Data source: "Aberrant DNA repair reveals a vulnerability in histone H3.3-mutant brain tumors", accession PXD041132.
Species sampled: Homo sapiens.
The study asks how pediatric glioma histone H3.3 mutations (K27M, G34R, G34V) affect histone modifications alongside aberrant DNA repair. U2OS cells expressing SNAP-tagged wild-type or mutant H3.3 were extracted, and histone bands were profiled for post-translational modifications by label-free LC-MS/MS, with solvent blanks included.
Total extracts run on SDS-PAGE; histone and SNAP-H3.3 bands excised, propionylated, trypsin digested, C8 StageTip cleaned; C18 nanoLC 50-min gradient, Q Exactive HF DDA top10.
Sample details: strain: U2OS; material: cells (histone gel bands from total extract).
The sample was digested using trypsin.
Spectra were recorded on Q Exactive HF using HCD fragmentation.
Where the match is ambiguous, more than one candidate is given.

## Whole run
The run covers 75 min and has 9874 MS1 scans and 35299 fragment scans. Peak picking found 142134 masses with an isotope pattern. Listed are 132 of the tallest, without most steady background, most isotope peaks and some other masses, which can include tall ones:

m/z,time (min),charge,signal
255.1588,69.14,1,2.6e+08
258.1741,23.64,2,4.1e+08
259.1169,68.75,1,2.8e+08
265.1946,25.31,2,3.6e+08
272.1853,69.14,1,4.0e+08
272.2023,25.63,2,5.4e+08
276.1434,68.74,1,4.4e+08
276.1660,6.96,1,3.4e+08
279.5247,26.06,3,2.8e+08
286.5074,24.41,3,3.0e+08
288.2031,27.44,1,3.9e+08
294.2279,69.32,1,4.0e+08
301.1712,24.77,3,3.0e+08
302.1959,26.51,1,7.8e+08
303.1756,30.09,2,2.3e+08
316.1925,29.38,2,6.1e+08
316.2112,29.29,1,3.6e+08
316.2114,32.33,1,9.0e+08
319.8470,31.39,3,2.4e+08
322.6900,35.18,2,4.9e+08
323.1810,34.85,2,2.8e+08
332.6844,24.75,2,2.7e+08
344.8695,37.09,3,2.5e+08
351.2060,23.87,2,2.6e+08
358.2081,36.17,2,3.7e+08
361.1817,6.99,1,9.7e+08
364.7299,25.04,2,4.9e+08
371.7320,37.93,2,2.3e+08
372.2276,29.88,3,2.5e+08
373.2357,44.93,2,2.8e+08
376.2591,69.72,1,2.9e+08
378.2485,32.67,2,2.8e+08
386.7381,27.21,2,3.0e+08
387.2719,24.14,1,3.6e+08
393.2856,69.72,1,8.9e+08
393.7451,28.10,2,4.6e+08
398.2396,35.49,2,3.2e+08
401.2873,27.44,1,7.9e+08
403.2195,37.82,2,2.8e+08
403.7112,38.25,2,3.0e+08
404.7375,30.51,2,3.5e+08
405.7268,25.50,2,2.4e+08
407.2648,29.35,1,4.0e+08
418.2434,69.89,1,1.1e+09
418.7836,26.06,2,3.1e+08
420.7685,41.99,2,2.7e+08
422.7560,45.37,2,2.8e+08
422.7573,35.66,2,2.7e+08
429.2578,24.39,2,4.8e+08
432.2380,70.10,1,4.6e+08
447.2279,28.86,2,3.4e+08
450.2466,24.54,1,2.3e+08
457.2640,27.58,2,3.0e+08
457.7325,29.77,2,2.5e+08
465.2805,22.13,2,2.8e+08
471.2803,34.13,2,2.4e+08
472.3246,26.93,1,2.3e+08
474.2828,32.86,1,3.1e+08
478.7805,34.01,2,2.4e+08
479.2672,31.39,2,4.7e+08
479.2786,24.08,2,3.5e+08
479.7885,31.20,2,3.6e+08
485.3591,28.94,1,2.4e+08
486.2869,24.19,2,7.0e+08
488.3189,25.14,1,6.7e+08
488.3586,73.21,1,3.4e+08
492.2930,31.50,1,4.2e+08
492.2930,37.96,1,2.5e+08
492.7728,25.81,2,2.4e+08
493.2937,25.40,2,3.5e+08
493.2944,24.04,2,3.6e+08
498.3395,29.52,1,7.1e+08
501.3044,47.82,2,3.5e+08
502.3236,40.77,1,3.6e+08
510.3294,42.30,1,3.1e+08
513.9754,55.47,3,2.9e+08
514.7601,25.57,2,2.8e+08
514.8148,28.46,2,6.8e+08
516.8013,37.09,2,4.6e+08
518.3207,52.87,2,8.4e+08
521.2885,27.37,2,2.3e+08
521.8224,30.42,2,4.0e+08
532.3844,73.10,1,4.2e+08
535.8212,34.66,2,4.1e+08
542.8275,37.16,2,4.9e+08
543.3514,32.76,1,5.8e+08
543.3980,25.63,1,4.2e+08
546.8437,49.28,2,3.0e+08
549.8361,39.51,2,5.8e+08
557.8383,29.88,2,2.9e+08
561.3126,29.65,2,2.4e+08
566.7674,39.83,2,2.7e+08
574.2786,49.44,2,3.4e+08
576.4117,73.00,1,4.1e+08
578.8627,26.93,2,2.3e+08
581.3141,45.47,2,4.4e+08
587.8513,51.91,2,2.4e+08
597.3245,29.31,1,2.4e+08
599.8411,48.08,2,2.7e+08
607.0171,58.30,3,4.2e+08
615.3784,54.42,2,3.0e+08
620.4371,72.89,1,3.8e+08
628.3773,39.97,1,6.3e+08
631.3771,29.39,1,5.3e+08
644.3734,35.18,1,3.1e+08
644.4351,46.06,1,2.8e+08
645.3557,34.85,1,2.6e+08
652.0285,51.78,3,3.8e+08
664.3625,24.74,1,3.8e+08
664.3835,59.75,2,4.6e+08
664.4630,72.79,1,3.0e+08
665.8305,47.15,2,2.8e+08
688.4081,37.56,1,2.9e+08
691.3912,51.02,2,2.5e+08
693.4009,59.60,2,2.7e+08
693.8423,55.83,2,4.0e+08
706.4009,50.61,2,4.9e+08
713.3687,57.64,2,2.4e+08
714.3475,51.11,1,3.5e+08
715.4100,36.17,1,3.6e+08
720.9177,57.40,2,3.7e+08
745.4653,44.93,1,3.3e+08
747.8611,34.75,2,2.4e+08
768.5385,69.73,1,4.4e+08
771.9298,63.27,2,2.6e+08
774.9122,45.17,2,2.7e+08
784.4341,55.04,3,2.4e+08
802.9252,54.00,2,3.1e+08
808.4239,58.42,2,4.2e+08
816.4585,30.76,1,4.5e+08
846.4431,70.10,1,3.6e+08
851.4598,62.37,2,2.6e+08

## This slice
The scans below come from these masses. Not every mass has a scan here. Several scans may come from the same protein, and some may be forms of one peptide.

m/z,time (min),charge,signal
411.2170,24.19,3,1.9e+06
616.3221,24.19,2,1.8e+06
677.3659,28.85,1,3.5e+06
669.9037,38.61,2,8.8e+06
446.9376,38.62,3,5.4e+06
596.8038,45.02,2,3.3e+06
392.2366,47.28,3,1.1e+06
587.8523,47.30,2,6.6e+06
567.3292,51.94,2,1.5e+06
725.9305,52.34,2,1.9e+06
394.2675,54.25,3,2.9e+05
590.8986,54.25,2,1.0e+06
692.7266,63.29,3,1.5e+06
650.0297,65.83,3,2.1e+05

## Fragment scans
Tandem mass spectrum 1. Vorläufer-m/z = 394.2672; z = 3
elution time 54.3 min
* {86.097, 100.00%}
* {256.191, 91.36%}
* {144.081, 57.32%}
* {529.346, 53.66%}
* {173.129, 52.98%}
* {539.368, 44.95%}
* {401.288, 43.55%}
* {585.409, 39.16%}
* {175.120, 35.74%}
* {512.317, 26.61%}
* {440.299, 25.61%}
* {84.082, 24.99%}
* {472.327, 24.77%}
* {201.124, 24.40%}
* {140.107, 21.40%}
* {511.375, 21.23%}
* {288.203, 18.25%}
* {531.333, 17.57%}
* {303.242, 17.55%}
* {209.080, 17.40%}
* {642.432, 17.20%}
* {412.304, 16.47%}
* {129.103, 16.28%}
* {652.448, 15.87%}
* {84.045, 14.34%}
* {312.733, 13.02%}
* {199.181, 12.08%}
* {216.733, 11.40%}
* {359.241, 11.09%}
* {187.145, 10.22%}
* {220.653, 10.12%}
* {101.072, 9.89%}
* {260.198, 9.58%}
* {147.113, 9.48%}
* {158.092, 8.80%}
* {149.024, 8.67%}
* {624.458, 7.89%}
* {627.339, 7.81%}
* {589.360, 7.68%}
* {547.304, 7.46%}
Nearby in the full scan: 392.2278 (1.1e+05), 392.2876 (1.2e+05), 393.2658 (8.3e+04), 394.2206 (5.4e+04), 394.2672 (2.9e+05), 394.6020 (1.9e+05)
Call: VRK[+56.0262]VLQLLR 90%
From: Large ribosomal subunit protein uL30 (RPL7, P18124)
Ions assigned: immonium Q-NH3 = 84.045, immonium L/I = 86.097, immonium Q = 101.072, y1-NH3 = 158.092, y1 = 175.120, b3^2 = 220.653, y2 = 288.203, y3 = 401.288, a3 = 412.304, b3 = 440.299, a4 = 511.375, y4-NH3 = 512.317, y4 = 529.346, b4 = 539.368, a5 = 624.458, y5 = 642.432, b5 = 652.448

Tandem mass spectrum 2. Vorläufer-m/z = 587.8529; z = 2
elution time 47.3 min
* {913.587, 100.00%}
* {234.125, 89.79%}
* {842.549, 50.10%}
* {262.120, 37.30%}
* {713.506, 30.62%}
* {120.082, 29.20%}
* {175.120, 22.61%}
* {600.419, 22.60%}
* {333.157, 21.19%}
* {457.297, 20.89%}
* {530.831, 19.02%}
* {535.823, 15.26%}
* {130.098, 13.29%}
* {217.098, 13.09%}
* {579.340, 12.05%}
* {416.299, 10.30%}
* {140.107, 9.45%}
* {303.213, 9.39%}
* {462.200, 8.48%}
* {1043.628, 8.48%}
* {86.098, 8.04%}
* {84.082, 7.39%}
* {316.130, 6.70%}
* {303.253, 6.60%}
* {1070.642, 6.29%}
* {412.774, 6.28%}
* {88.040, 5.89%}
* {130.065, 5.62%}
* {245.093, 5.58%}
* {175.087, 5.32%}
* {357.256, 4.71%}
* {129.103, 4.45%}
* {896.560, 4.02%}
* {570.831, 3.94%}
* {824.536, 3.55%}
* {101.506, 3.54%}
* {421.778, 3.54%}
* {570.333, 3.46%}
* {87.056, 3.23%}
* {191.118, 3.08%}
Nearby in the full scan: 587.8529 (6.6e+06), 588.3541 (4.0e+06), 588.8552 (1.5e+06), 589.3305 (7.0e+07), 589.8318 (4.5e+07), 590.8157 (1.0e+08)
Call: NFAELK[+56.0262]IKR 90%
From: Large ribosomal subunit protein uL30 (RPL7, P18124)
Ions assigned: immonium K-NH3 = 84.082, immonium L/I = 86.098, a1 = 87.056, immonium F = 120.082, y1 = 175.120, a2 = 234.125, b2-NH3 = 245.093, b2 = 262.120, y2 = 303.213, b3-NH3 = 316.130, b3 = 333.157, y5^2 = 357.256, y6-H2O^2 = 412.774, y3 = 416.299, y6^2 = 421.778, y7^2 = 457.297, b4 = 462.200, y8^2 = 530.831, parent-NH3^2 = 579.340, y4 = 600.419, y5 = 713.506, y6-H2O = 824.536, y6 = 842.549, y7-NH3 = 896.560, y7 = 913.587, y8-NH3 = 1043.628

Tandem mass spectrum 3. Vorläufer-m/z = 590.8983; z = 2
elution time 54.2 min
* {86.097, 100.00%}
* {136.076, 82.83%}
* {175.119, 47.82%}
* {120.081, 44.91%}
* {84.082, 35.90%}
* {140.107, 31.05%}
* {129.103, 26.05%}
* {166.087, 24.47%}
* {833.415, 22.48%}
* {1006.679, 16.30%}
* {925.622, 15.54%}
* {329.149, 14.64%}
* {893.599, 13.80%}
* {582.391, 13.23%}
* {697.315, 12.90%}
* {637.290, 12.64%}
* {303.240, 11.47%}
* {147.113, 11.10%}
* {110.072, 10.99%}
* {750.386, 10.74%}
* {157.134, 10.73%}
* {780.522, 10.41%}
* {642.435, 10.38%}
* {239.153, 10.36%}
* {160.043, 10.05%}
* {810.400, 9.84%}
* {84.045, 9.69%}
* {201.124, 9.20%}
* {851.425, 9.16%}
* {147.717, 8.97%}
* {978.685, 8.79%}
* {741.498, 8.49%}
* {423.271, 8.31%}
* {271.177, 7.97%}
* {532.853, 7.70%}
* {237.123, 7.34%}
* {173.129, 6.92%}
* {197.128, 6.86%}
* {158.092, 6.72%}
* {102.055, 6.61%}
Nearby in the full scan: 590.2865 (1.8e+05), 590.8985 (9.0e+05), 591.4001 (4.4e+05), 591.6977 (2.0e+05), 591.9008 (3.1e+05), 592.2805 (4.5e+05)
Call: VRK[+56.0262]VLQLLR 90%
From: Large ribosomal subunit protein uL30 (RPL7, P18124)
Ions assigned: immonium Q-NH3 = 84.045, immonium L/I = 86.097, y1-NH3 = 158.092, y1 = 175.119, b2-NH3 = 239.153, y2-NH3 = 271.177, b3-NH3 = 423.271, y8-NH3^2 = 532.853, parent-NH3^2 = 582.391, y5 = 642.435, y6 = 741.498, b6 = 780.522, b7 = 893.599, y7 = 925.622, a8 = 978.685, b8 = 1006.679

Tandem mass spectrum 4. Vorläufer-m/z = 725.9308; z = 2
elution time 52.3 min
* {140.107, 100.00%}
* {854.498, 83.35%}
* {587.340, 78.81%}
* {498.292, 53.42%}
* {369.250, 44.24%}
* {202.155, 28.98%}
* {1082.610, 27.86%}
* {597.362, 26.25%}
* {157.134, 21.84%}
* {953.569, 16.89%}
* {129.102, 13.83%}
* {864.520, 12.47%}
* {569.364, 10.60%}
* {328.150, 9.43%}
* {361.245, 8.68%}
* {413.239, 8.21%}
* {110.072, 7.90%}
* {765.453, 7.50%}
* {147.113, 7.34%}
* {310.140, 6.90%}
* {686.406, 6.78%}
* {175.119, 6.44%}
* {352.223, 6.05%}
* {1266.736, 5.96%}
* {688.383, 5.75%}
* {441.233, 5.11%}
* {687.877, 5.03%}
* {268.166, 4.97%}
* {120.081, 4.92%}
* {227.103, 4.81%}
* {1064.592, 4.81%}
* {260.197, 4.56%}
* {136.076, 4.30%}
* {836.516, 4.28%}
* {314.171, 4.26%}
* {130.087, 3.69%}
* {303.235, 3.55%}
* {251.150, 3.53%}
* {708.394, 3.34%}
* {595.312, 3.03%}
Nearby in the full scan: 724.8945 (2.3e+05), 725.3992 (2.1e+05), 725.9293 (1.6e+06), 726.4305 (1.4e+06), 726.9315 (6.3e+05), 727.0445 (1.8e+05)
Call: K[+56.0262]K[+56.0262]EVPAVPETLK 90%
From: Large ribosomal subunit protein uL30 (RPL7, P18124)
Ions assigned: y1-H2O = 129.102, y1-NH3 = 130.087, y1 = 147.113, a1 = 157.134, internal PE = 227.103, y2 = 260.197, internal VPA = 268.166, internal PET-H2O = 310.140, internal K[+56.0262]E = 314.171, internal PET = 328.150, b2-NH3 = 352.223, y3 = 361.245, b2 = 369.250, internal K[+56.0262]EV = 413.239, internal PETL = 441.233, b3 = 498.292, a4 = 569.364, y5 = 587.340, internal PAVPET = 595.312, b4 = 597.362, y6 = 686.406, b6 = 765.453, y8 = 854.498, b7 = 864.520, y9 = 953.569, y10-H2O = 1064.592, y10 = 1082.610, y11 = 1266.736

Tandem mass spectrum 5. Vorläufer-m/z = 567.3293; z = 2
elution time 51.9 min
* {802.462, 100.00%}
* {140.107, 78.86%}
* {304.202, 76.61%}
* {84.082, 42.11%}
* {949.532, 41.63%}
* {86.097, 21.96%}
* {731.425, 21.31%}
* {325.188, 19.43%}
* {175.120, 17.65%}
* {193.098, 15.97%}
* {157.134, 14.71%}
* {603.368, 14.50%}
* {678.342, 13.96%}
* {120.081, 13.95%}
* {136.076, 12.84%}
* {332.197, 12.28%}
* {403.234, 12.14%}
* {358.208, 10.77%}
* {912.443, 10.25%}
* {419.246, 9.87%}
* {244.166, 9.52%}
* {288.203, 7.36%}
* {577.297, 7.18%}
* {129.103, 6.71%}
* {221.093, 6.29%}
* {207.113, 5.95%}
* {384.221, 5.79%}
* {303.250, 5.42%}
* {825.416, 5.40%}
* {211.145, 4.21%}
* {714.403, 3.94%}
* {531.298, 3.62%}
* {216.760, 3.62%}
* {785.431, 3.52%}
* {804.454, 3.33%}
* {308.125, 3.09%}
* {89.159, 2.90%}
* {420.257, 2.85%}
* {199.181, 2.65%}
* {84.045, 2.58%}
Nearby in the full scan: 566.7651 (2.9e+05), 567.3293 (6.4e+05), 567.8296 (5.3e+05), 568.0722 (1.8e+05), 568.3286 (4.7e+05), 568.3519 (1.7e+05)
Call: K[+56.0262]FAQK[+56.0262]MLR 85%
From: Large ribosomal subunit protein uL30 (RPL7, P18124)
Ions assigned: immonium Q-NH3 = 84.045, immonium L/I = 86.097, immonium F = 120.081, a1 = 157.134, y1 = 175.120, y2 = 288.203, a2 = 304.202, b2 = 332.197, b5^2 = 358.208, b3 = 403.234, y3 = 419.246, b4 = 531.298, y4 = 603.368, y5-NH3 = 714.403, y5 = 731.425, y6-NH3 = 785.431, y6 = 802.462, y7 = 949.532

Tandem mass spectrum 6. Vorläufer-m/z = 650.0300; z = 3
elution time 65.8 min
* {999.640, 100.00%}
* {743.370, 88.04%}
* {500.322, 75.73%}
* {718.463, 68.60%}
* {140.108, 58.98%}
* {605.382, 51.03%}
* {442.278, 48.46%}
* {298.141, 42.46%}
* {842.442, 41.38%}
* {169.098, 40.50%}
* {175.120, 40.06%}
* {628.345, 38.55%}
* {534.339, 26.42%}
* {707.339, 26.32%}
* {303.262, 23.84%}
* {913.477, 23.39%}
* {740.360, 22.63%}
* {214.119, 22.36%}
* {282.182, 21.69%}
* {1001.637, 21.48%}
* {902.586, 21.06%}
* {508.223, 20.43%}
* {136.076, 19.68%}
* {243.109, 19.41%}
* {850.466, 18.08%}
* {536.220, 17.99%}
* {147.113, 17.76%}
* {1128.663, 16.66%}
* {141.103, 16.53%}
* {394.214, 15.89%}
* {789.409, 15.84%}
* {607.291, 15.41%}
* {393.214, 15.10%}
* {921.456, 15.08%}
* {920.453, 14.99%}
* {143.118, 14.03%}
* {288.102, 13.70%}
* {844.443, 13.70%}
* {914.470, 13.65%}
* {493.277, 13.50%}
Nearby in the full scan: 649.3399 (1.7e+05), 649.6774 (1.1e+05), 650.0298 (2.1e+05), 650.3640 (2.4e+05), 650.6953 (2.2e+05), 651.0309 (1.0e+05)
Call: AGNFYVPAEPK[+56.0262]LAFVIR 90%
From: Large ribosomal subunit protein uL30 (RPL7, P18124)
Ions assigned: immonium Y = 136.076, y1 = 175.120, b3 = 243.109, internal PAE = 298.141, y8^2 = 500.322, y4 = 534.339, b5-NH3 = 536.220, y5 = 605.382, b11-NH3^2 = 607.291, y6 = 718.463, y7 = 902.586, y8 = 999.640, y9 = 1128.663

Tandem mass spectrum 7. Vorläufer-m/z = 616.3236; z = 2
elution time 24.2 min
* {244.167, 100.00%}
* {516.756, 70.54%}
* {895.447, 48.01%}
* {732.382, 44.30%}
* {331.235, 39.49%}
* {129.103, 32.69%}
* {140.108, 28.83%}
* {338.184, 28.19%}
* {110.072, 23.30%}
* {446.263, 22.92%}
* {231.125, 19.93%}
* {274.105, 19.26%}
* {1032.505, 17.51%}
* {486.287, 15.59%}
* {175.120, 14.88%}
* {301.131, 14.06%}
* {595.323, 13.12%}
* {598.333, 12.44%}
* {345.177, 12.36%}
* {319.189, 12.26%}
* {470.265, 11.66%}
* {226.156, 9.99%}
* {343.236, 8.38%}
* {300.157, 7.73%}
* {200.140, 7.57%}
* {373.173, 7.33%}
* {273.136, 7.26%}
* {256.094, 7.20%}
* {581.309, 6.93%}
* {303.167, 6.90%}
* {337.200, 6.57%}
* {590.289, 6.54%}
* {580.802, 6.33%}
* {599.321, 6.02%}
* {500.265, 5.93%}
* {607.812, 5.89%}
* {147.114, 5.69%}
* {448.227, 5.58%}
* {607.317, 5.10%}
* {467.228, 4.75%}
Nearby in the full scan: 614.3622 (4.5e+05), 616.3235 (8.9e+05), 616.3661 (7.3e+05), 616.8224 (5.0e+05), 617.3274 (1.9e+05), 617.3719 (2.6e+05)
Call: AKHYHKEYR 99%
From: Large ribosomal subunit protein uL30 (RPL7, P18124)
Ions assigned: immonium H = 110.072, y1 = 175.120, b2 = 200.140, internal HY-CO = 273.136, internal HY = 301.131, b3-H2O = 319.189, b3 = 337.200, y2 = 338.184, y6^2 = 448.227, y3 = 467.228, b4 = 500.265, y7^2 = 516.756, y8^2 = 580.802, y4 = 595.323, parent-H2O^2 = 607.317, parent-NH3^2 = 607.812, y5 = 732.382, y6 = 895.447, y7 = 1032.505

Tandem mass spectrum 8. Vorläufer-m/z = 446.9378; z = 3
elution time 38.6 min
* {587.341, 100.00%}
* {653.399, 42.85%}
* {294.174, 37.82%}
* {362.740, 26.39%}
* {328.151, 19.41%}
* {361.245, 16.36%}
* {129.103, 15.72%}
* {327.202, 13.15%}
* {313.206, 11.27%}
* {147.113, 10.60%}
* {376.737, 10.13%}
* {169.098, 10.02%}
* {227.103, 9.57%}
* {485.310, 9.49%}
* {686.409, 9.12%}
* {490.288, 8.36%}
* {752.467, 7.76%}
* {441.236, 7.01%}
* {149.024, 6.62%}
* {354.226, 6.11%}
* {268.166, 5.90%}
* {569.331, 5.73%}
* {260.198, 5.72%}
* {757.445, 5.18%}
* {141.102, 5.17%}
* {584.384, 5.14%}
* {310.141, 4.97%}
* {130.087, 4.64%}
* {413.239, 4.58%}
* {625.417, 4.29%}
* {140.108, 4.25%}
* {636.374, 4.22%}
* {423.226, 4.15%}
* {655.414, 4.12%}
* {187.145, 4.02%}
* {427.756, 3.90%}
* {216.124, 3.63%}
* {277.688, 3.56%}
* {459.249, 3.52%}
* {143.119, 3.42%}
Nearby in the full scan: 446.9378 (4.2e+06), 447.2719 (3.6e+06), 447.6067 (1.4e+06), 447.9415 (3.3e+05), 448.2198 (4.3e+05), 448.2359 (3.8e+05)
Compared with scan 4, the neutral mass is about 112.06 Da lighter. Recurring here: that scan's y1, y2, y3, y5 and y6. Moved by the same mass: that scan's b4 to 485.310, b6 to 653.399, b7 to 752.467.
Call: KKEVPAVPETLK 99%
From: Large ribosomal subunit protein uL30 (RPL7, P18124)
Ions assigned: b2^2 = 129.103, y1-NH3 = 130.087, internal PA-CO = 141.102, y1 = 147.113, internal PA = 169.098, internal PE = 227.103, y2 = 260.198, internal VPA = 268.166, y5^2 = 294.174, internal PET-H2O = 310.141, b6^2 = 327.202, internal PET = 328.151, y3 = 361.245, b7^2 = 376.737, y8^2 = 427.756, internal PETL = 441.236, b4 = 485.310, y4 = 490.288, y5-H2O = 569.331, y5 = 587.341, b6-NH3 = 636.374, b6 = 653.399, y6 = 686.409, b7 = 752.467, y7 = 757.445

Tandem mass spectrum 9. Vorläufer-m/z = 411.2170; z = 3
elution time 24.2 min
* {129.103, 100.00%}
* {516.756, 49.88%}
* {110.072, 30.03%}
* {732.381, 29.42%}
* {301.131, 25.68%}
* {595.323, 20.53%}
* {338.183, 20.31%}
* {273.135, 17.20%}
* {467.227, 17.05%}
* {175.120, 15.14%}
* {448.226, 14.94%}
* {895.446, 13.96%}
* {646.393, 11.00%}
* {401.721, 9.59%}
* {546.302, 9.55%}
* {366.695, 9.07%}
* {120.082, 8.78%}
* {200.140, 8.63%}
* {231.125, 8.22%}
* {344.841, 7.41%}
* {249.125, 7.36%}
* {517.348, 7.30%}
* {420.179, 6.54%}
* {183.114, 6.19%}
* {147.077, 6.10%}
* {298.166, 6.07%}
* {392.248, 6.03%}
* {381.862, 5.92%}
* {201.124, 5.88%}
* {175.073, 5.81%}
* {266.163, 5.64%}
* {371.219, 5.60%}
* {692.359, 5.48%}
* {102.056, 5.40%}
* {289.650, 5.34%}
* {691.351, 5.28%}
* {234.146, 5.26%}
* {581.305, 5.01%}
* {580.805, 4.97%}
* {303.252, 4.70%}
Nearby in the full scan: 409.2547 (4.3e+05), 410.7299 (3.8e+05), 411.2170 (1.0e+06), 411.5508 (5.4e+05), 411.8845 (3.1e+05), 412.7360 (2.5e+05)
The same neutral mass as scan 7, in a different charge state and at about the same time. Shared peaks include scan 7's y2, y3, y4, y5, y6, y6^2, y7^2 and y8^2.
Call: AKHYHKEYR 99%
From: Large ribosomal subunit protein uL30 (RPL7, P18124)
Ions assigned: immonium E = 102.056, immonium H = 110.072, y1 = 175.120, b2-NH3 = 183.114, b2 = 200.140, internal KH = 266.163, internal HY-CO = 273.135, y4-NH3^2 = 289.650, y4^2 = 298.166, internal HY = 301.131, y2 = 338.183, y7^3 = 344.841, y5^2 = 366.695, y6^2 = 448.226, y3 = 467.227, y7^2 = 516.756, y8^2 = 580.805, y8^2 13C = 581.305, y4 = 595.323, y5 = 732.381, y6 = 895.446

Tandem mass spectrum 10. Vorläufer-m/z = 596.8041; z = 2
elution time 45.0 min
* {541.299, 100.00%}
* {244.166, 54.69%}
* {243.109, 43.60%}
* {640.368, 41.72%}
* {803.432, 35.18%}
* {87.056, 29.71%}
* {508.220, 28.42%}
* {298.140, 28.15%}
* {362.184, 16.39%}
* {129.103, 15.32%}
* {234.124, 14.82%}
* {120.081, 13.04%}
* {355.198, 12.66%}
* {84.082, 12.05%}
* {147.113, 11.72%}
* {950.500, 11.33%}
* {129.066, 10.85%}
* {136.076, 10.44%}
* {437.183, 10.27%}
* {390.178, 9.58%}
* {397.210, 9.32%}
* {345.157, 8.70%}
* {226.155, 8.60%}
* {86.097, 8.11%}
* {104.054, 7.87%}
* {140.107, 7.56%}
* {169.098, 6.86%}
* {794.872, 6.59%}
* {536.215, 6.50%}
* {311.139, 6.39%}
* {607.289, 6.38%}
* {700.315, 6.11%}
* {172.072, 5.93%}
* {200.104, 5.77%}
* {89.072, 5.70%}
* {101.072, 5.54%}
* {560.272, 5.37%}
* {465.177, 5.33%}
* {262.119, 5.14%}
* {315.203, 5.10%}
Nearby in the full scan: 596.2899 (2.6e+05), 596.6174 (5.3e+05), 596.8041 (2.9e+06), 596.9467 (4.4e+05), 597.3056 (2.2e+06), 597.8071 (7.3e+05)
Relative to scan 6, the neutral mass is about 755.47 Da lighter. The peaks in common include scan 6's b3. Moved by the same mass: scan 6's y7 to 147.113 (y1 here), y8 to 244.166 (y2 here).
Call: AGNFYVPAEPK 99%
From: Large ribosomal subunit protein uL30 (RPL7, P18124)
Ions assigned: immonium K-NH3 = 84.082, immonium N = 87.056, a2 = 101.072, immonium F = 120.081, b2 = 129.066, y1-H2O = 129.103, immonium Y = 136.076, y1 = 147.113, internal PA = 169.098, internal GN = 172.072, y2-H2O = 226.155, internal NF-CO = 234.124, b3 = 243.109, y2 = 244.166, internal NF = 262.119, internal PAE = 298.140, internal FY = 311.139, y3-H2O = 355.198, a4 = 362.184, b4 = 390.178, internal VPAE = 397.210, b5-NH3 = 536.215, y5 = 541.299, y6 = 640.368, y7 = 803.432, y8 = 950.500

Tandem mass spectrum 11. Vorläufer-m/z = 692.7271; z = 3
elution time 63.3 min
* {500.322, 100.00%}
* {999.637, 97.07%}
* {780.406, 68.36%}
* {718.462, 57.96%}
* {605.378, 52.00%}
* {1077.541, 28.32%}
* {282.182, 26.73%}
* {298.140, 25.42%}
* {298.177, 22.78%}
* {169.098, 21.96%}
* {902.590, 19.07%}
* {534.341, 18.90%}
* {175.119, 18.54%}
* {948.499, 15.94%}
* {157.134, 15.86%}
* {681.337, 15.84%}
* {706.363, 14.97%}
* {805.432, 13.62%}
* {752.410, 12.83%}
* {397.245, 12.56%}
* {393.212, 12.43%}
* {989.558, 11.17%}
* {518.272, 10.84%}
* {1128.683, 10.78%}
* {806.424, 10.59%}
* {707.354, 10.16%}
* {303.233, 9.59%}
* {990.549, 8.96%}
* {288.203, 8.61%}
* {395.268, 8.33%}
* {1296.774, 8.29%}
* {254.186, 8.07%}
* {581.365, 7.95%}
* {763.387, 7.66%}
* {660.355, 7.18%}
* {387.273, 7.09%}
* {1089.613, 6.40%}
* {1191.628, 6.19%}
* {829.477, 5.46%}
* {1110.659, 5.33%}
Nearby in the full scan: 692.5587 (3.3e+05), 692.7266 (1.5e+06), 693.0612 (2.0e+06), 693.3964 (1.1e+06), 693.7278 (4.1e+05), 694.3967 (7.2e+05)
Relative to scan 6, the neutral mass is about 128.09 Da heavier. Recurring here: that scan's y1, y4, y5, y6, y7, y8, y8^2 and y9.
Call: KAGNFYVPAEPK[+56.0262]LAFVIR 90%
From: Large ribosomal subunit protein uL30 (RPL7, P18124)
Ions assigned: internal PA = 169.098, y1 = 175.119, internal PK[+56.0262]-CO = 254.186, internal PK[+56.0262] = 282.182, y2 = 288.203, internal PAE = 298.140, y3 = 387.273, internal PK[+56.0262]L = 395.268, y8^2 = 500.322, b5 = 518.272, y4 = 534.341, y5 = 605.378, b6 = 681.337, y6 = 718.462, a7 = 752.410, b7 = 780.406, y7 = 902.590, b9 = 948.499, y8 = 999.637, b10 = 1077.541, y9 = 1128.683, y11 = 1296.774

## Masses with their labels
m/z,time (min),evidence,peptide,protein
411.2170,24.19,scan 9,AKHYHKEYR,RPL7
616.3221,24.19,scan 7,AKHYHKEYR,RPL7
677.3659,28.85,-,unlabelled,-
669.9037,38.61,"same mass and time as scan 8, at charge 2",KKEVPAVPETLK,RPL7
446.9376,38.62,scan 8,KKEVPAVPETLK,RPL7
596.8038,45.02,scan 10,AGNFYVPAEPK,RPL7
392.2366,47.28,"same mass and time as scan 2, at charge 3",NFAELK[+56.0262]IKR,RPL7
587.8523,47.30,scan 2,NFAELK[+56.0262]IKR,RPL7
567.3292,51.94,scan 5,K[+56.0262]FAQK[+56.0262]MLR,RPL7
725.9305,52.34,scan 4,K[+56.0262]K[+56.0262]EVPAVPETLK,RPL7
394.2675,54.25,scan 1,VRK[+56.0262]VLQLLR,RPL7
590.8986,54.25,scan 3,VRK[+56.0262]VLQLLR,RPL7
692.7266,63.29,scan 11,KAGNFYVPAEPK[+56.0262]LAFVIR,RPL7
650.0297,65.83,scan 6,AGNFYVPAEPK[+56.0262]LAFVIR,RPL7

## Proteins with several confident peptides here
- Scans 1, 2, 3, 4, 5, 6, 7, 8, 9, 10 and 11: 8 peptides of Large ribosomal subunit protein uL30 (RPL7, P18124). These scans cover residues 8-19, 24-32, 36-43, 54-62, 77-94 and 105-113 of its 248 residues.